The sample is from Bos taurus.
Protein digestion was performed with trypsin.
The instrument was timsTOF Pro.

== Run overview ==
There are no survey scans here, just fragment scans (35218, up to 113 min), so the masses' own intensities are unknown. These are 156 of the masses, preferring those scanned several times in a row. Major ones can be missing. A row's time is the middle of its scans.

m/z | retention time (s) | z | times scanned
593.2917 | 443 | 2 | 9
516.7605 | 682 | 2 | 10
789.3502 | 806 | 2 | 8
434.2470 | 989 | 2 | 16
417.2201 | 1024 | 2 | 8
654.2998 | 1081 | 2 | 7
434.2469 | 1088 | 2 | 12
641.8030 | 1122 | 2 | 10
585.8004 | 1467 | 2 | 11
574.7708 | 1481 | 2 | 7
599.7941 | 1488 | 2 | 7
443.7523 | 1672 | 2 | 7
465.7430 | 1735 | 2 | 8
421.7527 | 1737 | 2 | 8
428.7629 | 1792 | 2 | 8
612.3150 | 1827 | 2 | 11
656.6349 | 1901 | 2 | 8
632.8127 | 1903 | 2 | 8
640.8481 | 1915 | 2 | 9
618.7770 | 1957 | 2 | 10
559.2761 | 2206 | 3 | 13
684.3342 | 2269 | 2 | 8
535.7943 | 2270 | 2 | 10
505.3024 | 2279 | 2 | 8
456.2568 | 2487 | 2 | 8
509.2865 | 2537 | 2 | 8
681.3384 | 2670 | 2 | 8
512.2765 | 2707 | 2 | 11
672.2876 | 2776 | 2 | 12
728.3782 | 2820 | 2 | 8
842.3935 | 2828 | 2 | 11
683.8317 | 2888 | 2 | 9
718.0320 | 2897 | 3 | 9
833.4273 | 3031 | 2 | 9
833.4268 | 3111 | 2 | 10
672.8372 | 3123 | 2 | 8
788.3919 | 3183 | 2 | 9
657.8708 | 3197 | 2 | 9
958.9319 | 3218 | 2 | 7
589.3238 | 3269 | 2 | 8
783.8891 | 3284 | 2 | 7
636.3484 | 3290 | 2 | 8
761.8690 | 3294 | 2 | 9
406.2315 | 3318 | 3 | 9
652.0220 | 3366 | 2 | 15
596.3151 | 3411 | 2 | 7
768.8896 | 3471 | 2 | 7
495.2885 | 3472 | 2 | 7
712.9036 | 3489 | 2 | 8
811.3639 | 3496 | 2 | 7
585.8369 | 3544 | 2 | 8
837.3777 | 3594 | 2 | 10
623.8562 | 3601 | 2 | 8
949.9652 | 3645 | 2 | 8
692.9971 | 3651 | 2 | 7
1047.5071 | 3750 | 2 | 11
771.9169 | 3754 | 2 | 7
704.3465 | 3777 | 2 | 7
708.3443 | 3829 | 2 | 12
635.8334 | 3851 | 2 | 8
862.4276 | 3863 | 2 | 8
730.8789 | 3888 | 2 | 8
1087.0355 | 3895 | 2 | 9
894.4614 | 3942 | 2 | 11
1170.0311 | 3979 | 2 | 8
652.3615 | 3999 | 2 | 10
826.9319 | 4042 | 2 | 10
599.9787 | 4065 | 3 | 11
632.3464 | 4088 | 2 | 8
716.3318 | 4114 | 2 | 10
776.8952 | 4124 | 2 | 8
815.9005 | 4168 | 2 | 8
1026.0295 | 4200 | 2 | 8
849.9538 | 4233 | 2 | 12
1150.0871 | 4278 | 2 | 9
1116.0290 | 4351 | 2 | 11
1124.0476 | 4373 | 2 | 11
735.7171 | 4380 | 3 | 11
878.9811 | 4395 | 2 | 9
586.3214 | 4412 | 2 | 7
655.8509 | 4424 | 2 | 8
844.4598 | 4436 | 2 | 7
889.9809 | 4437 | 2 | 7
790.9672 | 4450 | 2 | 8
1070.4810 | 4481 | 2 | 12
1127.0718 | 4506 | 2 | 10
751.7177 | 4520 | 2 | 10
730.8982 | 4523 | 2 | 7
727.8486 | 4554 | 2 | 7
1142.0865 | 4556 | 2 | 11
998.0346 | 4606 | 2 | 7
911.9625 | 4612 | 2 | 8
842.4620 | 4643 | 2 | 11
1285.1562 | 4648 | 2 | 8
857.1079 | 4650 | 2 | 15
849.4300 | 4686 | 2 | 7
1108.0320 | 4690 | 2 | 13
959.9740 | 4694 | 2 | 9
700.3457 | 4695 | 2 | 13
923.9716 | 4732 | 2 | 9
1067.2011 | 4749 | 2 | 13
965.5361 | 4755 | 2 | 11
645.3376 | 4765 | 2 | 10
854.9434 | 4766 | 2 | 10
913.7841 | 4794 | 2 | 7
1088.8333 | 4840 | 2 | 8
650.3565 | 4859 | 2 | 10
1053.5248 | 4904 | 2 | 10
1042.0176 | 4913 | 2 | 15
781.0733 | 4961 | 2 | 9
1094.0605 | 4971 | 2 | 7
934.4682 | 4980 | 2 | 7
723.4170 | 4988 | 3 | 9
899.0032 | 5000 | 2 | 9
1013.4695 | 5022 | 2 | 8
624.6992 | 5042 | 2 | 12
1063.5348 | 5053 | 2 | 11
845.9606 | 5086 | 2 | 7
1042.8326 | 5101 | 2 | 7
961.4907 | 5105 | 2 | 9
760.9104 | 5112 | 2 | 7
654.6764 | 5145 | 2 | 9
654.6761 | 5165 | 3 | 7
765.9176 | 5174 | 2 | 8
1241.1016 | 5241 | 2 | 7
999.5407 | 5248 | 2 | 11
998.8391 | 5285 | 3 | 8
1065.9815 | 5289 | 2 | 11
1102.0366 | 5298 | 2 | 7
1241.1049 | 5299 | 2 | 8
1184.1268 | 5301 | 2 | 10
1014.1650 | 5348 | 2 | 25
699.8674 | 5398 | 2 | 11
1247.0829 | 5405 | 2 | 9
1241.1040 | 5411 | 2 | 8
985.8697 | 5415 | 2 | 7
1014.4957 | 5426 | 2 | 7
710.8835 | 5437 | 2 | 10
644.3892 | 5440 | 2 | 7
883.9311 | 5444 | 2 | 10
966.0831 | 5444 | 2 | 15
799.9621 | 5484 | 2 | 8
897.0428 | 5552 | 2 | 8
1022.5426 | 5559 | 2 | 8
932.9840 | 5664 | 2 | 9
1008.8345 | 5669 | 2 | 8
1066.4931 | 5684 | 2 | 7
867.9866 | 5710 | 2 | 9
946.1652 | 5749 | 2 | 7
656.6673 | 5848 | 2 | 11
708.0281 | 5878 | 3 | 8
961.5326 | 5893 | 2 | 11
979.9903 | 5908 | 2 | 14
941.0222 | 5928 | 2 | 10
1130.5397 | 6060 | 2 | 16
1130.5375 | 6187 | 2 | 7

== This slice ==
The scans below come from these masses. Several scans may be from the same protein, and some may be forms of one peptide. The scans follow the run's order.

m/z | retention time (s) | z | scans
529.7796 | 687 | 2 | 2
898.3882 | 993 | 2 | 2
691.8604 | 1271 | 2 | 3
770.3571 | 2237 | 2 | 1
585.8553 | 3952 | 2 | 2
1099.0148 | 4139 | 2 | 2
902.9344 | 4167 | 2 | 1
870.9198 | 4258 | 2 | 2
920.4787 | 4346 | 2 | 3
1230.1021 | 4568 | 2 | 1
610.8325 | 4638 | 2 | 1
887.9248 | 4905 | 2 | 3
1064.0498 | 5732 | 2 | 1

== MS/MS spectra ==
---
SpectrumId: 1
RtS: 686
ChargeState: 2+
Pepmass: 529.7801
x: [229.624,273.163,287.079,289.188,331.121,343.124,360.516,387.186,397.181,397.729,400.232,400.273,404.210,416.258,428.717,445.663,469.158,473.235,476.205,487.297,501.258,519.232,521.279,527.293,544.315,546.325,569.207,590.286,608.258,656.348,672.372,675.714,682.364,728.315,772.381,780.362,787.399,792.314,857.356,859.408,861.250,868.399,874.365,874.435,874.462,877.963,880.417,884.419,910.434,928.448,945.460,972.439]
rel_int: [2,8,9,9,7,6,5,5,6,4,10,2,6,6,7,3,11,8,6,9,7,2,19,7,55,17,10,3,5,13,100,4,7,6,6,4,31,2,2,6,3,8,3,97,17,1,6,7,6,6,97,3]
Peptide call: IASDQGALQR (prob. 99%)
Assignments:
int(SDQ): 331.12
b4: 387.19
y3: 416.26
y8-H2O²⁺: 428.72
y9²⁺: 473.24
y4: 487.30
y5-NH3: 527.29
y5: 544.32
y6: 672.37
y7: 787.40
y8: 874.44
y9-NH3: 928.45
y9: 945.46

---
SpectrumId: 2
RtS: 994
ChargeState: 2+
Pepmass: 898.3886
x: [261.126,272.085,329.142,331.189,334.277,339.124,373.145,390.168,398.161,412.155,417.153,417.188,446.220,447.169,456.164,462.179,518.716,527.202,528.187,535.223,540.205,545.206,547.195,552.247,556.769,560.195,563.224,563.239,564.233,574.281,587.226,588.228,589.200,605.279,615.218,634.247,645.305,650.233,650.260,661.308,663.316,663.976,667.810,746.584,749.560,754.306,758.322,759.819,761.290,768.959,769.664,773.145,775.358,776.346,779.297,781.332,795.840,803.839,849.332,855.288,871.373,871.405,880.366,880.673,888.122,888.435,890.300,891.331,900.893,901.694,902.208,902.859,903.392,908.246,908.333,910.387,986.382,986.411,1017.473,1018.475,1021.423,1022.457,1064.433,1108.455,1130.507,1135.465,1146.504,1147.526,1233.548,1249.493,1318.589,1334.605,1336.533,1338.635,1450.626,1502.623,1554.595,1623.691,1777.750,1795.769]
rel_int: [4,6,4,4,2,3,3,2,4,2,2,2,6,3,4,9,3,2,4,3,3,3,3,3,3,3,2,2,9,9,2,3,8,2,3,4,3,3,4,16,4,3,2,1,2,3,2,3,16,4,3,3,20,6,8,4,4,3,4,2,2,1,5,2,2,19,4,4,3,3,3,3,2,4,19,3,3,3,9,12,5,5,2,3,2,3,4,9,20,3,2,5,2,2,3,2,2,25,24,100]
Peptide call: TASSDTSEELNSQDSPK (prob. 99%)
Assignments:
b4-H2O: 329.14
y3: 331.19
y4: 446.22
int(TSEE): 447.17
b5: 462.18
b6-H2O: 545.21
b6: 563.22
y5: 574.28
b7: 650.26
y6: 661.31
y12²⁺: 667.81
y7-NH3: 758.32
y14-H2O²⁺: 759.82
b8-H2O: 761.29
y7: 775.36
b8: 779.30
y15-NH3²⁺: 803.84
y8-NH3: 871.41
y8: 888.44
b9: 908.33
y9: 1017.47
y9 isotope: 1018.48
b10: 1021.42
b11: 1135.47
y10: 1146.50
y11: 1233.55
y12: 1334.61
y15: 1623.69
p: 1795.77

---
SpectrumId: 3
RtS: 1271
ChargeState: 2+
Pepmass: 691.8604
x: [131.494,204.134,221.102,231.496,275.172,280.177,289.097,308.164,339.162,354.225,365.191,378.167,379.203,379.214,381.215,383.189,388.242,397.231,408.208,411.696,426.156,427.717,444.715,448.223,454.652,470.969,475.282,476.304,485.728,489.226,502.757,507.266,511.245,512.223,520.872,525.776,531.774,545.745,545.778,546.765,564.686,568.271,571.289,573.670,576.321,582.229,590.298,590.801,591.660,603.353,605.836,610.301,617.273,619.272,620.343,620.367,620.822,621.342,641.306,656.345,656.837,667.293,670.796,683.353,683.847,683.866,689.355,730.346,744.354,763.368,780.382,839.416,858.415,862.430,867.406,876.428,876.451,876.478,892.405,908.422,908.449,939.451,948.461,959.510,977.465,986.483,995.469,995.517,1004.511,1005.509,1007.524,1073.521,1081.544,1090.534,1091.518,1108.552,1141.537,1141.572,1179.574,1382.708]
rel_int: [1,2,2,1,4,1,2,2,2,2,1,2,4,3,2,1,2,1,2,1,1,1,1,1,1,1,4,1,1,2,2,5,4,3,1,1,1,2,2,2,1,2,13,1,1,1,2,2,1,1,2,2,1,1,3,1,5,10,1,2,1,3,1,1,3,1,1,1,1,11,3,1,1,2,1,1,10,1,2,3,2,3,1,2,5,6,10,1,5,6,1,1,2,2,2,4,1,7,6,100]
Peptide call: AAVHQLC(cam)QSLAGK (prob. 99%)
Assignments:
y2: 204.13
y3: 275.17
int(VHQ): 365.19
b4: 379.21
y5: 475.28
b9-H2O²⁺: 489.23
y9²⁺: 502.76
b5: 507.27
b10-H2O²⁺: 545.78
y10²⁺: 571.29
b11²⁺: 590.30
b11²⁺ isotope: 590.80
y6: 603.35
b12-NH3²⁺: 610.30
b6: 620.34
y11²⁺: 620.82
y12²⁺: 656.35
p-NH3²⁺: 683.35
y7: 763.37
b7: 780.38
y8: 876.45
b8: 908.45
b9-H2O: 977.47
b9: 995.47
y9: 1004.51
y9 isotope: 1005.51
b10-H2O: 1090.53
b10-NH3: 1091.52
b10: 1108.55
y10: 1141.57
b11: 1179.57
p: 1382.71

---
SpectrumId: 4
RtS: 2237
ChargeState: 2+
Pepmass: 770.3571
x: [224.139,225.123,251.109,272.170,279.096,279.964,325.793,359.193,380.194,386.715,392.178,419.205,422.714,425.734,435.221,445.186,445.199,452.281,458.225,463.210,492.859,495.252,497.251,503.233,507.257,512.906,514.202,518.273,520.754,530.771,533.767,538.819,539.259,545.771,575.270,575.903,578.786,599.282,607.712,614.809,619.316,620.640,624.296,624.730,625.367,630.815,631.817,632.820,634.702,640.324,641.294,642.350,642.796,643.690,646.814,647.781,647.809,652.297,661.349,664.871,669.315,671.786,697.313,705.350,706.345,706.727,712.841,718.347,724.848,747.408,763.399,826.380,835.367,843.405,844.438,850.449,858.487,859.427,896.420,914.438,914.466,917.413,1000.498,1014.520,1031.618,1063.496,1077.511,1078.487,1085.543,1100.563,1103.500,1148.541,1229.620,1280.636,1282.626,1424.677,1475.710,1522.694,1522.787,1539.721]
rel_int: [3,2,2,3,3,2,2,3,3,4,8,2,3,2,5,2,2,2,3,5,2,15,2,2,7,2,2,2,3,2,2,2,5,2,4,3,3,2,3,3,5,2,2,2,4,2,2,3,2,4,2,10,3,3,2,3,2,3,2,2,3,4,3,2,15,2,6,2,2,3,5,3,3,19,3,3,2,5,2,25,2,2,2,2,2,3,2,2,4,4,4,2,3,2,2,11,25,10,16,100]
Peptide call: DYIAYAHSTVM(ox)PR (prob. 99%)
Assignments:
y2: 272.17
b2: 279.10
b3: 392.18
y3: 419.21
a4: 435.22
b4-H2O: 445.20
b4: 463.21
y9-CH4SO²⁺: 507.26
y4: 518.27
y9²⁺: 539.26
y5: 619.32
y6-CH4SO: 642.35
a6: 669.32
b6: 697.31
y6: 706.35
y12²⁺: 712.84
y7-NH3: 826.38
y7: 843.41
y8-CH4SO: 850.45
y8-H2O: 896.42
y8: 914.44
y9: 1077.51
b10-H2O: 1103.50
y10: 1148.54
y12: 1424.68
p: 1539.72

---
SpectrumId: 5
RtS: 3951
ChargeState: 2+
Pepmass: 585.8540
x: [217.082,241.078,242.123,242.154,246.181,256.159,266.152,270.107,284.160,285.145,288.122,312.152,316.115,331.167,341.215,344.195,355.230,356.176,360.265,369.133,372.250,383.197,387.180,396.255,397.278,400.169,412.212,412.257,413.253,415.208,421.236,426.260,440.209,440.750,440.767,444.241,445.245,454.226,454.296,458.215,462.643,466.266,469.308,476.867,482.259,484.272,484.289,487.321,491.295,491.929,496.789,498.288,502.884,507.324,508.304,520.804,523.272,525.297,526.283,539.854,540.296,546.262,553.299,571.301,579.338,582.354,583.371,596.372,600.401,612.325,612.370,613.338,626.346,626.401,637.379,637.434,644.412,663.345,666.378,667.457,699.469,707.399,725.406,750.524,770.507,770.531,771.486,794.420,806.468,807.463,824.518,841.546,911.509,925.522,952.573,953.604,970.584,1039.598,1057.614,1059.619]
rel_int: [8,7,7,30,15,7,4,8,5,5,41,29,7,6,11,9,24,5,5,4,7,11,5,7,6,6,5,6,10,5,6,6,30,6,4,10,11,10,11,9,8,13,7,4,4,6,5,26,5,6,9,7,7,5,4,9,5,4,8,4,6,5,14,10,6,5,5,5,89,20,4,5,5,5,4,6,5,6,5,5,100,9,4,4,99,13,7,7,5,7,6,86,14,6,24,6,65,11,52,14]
Peptide call: LSEAAVLQIVK (prob. 99%)
Assignments:
int(SE): 217.08
y2: 246.18
b3-H2O: 312.15
int(VLQ): 341.22
int(LQI): 355.23
b5-H2O: 454.23
int(VLQI): 454.30
y4-H2O: 469.31
y4: 487.32
y10-NH3²⁺: 520.80
b6-H2O: 553.30
b6: 571.30
y5-NH3: 583.37
y5: 600.40
b7-H2O: 666.38
y6: 699.47
y7: 770.51
b8-H2O: 794.42
y8-NH3: 824.52
y8: 841.55
b9: 925.52
y9-H2O: 952.57
y9: 970.58
y10-H2O: 1039.60
y10: 1057.61

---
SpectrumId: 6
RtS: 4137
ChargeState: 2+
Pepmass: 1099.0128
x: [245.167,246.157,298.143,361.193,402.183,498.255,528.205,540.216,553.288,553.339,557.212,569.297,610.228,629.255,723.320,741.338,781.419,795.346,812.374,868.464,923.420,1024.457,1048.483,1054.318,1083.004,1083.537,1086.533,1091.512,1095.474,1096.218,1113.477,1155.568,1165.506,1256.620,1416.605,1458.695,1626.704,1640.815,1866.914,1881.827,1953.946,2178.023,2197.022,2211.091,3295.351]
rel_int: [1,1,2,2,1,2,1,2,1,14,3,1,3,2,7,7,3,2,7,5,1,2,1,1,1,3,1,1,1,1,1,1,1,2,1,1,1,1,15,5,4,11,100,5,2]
Peptide call: ENSPEALAETASESPMPPLAR (prob. 99%)
Assignments:
y2: 246.16
y5: 553.34
b5: 557.21
b7-H2O: 723.32
b7: 741.34
b8-NH3: 795.35
b8: 812.37
y8: 868.46
b10-H2O: 1024.46
b11-H2O: 1095.47
y11: 1155.57
y12: 1256.62
b14: 1416.61
b16-H2O: 1626.70
y16: 1640.82
y18: 1866.91
y19: 1953.95
p: 2197.02

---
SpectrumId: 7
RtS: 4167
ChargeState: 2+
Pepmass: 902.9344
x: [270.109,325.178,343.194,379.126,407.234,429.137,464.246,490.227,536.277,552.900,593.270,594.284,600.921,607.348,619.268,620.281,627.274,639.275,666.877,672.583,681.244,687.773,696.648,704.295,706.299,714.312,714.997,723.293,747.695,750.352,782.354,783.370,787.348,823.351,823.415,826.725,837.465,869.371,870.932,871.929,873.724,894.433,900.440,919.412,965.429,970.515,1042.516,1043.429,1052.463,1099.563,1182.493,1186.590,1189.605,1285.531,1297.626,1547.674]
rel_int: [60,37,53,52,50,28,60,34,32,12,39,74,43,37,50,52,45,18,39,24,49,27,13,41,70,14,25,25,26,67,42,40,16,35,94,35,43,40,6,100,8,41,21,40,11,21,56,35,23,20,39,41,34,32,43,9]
Peptide call: AGITM(ox)ESYLSESLM(ox)LK (prob. 99%)
Assignments:
b4: 343.19
y3: 407.23
b5: 490.23
y5: 607.35
b6: 619.27
b7: 706.30
y13²⁺: 782.35
y7: 823.42
b8: 869.37
p-CH4SO²⁺: 870.93
y9: 1099.56
y10: 1186.59
y11-H2O: 1297.63

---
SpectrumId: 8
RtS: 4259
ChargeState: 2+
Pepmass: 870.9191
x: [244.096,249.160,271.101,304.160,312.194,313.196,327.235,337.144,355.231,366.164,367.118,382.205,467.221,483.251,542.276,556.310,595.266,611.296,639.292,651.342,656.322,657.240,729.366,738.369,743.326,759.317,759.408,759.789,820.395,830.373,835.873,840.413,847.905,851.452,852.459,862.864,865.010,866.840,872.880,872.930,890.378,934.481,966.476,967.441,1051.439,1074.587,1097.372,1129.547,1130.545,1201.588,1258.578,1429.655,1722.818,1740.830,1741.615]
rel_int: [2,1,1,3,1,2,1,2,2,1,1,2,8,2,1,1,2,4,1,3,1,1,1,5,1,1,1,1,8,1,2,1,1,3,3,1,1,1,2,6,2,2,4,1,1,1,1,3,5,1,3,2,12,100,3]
Peptide call: TPLGNEYDLSALYER (prob. 99%)
Assignments:
y2: 304.16
b3: 312.19
int(PLGN): 382.21
y3: 467.22
b5: 483.25
b6-NH3: 595.27
y5: 651.34
y6: 738.37
y14²⁺: 820.40
y7: 851.45
y7 isotope: 852.46
b8: 890.38
y8: 966.48
y9: 1129.55
y10: 1258.58
y12: 1429.66
p: 1740.83

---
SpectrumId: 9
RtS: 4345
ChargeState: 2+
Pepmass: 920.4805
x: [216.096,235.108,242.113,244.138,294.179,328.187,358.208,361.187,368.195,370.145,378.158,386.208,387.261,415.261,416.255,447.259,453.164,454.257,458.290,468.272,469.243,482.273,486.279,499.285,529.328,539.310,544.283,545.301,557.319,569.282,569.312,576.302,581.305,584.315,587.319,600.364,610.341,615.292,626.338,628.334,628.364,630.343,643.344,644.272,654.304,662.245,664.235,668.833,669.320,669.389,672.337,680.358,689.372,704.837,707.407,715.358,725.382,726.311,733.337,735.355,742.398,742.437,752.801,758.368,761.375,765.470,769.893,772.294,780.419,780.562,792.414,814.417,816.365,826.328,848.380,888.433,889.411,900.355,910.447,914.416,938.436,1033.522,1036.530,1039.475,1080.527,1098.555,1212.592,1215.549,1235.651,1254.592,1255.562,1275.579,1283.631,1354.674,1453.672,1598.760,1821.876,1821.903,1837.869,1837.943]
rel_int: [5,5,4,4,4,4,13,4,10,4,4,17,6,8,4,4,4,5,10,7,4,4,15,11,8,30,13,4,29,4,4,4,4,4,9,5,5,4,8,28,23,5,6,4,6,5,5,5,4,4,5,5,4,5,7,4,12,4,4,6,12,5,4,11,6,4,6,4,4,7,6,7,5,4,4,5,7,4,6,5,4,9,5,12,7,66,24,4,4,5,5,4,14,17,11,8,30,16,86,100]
Peptide call: TSILAAANPIESQWNPK (prob. 99%)
Assignments:
y3: 358.21
a4: 387.26
b4: 415.26
b5-H2O: 468.27
a6: 529.33
b6-H2O: 539.31
y4: 544.28
b6: 557.32
a7: 600.36
b7-H2O: 610.34
b7: 628.36
y12-H2O²⁺: 668.83
y12-NH3²⁺: 669.32
y5: 672.34
y13-NH3²⁺: 704.84
b8-NH3: 725.38
b8: 742.40
y14-NH3²⁺: 761.38
y14²⁺: 769.89
y7: 888.43
y9-H2O: 1080.53
y9: 1098.56
y10: 1212.59
y11: 1283.63
y12: 1354.67

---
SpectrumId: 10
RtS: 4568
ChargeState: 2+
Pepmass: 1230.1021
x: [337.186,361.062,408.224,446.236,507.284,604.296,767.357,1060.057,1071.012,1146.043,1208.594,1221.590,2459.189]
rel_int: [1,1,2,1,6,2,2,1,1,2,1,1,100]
Peptide call: APPAAVPLDLDM(ox)SSPLTYGTPSSR (prob. 90%)
Assignments:
b4: 337.19
b5: 408.22
y4: 446.24
b6: 507.28
y6: 604.30
y7: 767.36
y22²⁺: 1146.04
p-NH3²⁺: 1221.59
p: 2459.19

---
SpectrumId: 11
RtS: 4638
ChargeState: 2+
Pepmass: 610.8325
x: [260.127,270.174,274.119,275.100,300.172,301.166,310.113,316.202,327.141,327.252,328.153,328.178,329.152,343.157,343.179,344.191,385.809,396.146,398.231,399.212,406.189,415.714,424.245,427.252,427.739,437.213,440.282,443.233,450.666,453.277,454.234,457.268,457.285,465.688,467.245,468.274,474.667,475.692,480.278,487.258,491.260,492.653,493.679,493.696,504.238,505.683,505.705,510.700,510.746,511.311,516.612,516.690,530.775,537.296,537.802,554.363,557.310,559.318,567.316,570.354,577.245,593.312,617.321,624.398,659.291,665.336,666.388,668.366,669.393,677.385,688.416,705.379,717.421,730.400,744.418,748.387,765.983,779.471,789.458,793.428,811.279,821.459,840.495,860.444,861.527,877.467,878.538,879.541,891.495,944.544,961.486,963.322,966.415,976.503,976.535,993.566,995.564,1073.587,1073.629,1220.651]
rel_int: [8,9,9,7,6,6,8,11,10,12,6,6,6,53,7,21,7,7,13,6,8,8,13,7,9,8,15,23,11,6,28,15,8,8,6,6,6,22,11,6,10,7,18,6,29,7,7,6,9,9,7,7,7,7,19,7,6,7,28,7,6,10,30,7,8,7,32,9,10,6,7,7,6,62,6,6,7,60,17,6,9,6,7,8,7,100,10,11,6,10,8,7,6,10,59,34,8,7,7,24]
Peptide call: FPVFLIEEAR (prob. 99%)
Assignments:
a3: 316.20
b3: 344.19
b4: 491.26
y4: 504.24
y9²⁺: 537.30
y5: 617.32
b6: 717.42
y6: 730.40
y7-NH3: 860.44
y7: 877.47
y8: 976.54
y9: 1073.59
p: 1220.65

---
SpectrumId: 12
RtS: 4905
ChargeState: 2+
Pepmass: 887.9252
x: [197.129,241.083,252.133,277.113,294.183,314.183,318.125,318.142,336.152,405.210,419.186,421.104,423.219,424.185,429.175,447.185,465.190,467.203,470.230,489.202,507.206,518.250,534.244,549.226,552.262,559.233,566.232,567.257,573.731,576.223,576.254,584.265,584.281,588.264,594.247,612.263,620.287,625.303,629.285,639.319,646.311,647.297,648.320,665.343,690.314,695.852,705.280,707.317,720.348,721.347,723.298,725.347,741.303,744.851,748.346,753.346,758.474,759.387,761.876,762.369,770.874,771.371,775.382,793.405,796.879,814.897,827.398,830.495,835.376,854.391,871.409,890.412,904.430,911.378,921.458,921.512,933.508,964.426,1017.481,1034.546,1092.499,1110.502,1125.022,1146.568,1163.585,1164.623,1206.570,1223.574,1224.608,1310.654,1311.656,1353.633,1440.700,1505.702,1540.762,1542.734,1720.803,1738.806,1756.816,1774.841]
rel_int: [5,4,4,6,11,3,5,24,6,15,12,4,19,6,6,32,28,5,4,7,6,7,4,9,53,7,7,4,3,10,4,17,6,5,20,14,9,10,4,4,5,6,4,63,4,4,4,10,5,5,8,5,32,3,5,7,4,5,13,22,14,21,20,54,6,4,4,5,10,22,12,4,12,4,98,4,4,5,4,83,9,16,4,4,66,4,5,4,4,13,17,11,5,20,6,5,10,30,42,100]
Peptide call: FSTEFELQQLEEFK (prob. 99%)
Assignments:
y2: 294.18
int(STE): 318.13
b3-H2O: 318.14
b3: 336.15
y3-H2O: 405.21
y3: 423.22
b4-H2O: 447.19
b4: 465.19
int(TEFE): 507.21
y4-H2O: 534.24
y4: 552.26
a5: 584.27
b5-H2O: 594.25
b5: 612.26
y5-NH3: 648.32
y5: 665.34
y11²⁺: 720.35
b6-H2O: 723.30
b6: 741.30
y12-H2O²⁺: 761.88
y12-NH3²⁺: 762.37
y12²⁺: 770.87
y12²⁺ isotope: 771.37
y6-H2O: 775.38
y6: 793.41
b7: 854.39
y7-NH3: 904.43
y7: 921.46
b8-H2O: 964.43
y8: 1034.55
b9-H2O: 1092.50
b9: 1110.50
y9-NH3: 1146.57
y9: 1163.59
b10-NH3: 1206.57
b10: 1223.57
y10: 1310.65
y10 isotope: 1311.66
y12: 1540.76
p: 1774.84

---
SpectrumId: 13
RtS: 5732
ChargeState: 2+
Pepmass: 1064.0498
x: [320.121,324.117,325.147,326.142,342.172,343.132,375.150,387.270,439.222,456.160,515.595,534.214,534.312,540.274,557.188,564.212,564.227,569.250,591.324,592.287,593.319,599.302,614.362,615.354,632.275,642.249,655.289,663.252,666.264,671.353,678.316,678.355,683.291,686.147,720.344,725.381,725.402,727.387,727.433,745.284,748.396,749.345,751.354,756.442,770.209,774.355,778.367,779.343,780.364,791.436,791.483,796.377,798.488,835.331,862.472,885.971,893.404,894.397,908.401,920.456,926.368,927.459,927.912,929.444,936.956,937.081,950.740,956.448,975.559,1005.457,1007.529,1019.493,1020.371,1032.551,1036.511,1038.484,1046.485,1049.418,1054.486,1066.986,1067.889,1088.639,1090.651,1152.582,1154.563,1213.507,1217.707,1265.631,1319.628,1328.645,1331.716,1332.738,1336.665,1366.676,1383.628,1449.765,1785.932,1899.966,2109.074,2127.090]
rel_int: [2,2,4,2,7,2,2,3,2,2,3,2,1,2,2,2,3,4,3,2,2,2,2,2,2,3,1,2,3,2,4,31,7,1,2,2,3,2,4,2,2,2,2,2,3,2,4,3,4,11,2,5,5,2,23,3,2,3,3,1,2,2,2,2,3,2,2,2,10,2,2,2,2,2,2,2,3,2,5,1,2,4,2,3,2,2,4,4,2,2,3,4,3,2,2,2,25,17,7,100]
Peptide call: NLNPEDIDQLIAISGM(ox)VIR (prob. 99%)
Assignments:
b3-NH3: 325.15
b3: 342.17
y3: 387.27
b4: 439.22
y4: 534.31
y5: 591.32
y6-CH4SO: 614.36
b6-NH3: 666.26
y6: 678.36
b6: 683.29
b7-H2O: 778.37
b7-NH3: 779.34
y7: 791.44
b7: 796.38
y8: 862.47
b8-H2O: 893.40
y9: 975.56
y10: 1088.64
b11: 1265.63
b12-NH3: 1319.63
y12: 1331.72
b12: 1336.67
b13: 1449.77
y16: 1785.93
y17: 1899.97
p: 2127.09

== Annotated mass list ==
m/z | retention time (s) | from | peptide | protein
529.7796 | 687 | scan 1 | IASDQGALQR | SMPDL3B
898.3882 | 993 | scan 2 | TASSDTSEELNSQDSPK | NHERF1
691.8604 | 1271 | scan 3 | AAVHQLC(cam)QSLAGK | QDPR
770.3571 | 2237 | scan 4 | DYIAYAHSTVM(ox)PR | MCM4
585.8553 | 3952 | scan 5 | LSEAAVLQIVK | SMPDL3B
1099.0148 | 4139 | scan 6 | ENSPEALAETASESPMPPLAR | NHERF1
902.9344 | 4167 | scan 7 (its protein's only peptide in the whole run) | AGITM(ox)ESYLSESLM(ox)LK | CCNH (rests on one peptide)
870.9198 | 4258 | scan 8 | TPLGNEYDLSALYER | WEE2
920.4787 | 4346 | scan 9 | TSILAAANPIESQWNPK | MCM4
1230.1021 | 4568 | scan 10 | APPAAVPLDLDM(ox)SSPLTYGTPSSR | MCM4
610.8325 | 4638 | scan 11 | FPVFLIEEAR | TCERG1
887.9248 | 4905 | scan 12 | FSTEFELQQLEEFK | ANPEP
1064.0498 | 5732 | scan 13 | NLNPEDIDQLIAISGM(ox)VIR | MCM4

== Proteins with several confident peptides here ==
- Scans 1 and 5: 2 peptides of Acid sphingomyelinase-like phosphodiesterase (SMPDL3B, A6QQN6). These scans cover residues 103-113 and 382-391 of its 456 residues.
- Scans 2 and 6: 2 peptides of Na(+)/H(+) exchange regulatory cofactor NHE-RF1 (NHERF1, Q3SZK8). These scans cover residues 275-312 of its 368 residues.
- Scans 4, 9, 10 and 13: 4 peptides of DNA replication licensing factor MCM4 (MCM4, A0AAA9S1P6). These scans cover residues 97-120, 295-313, 633-649 and 711-723 of its 885 residues.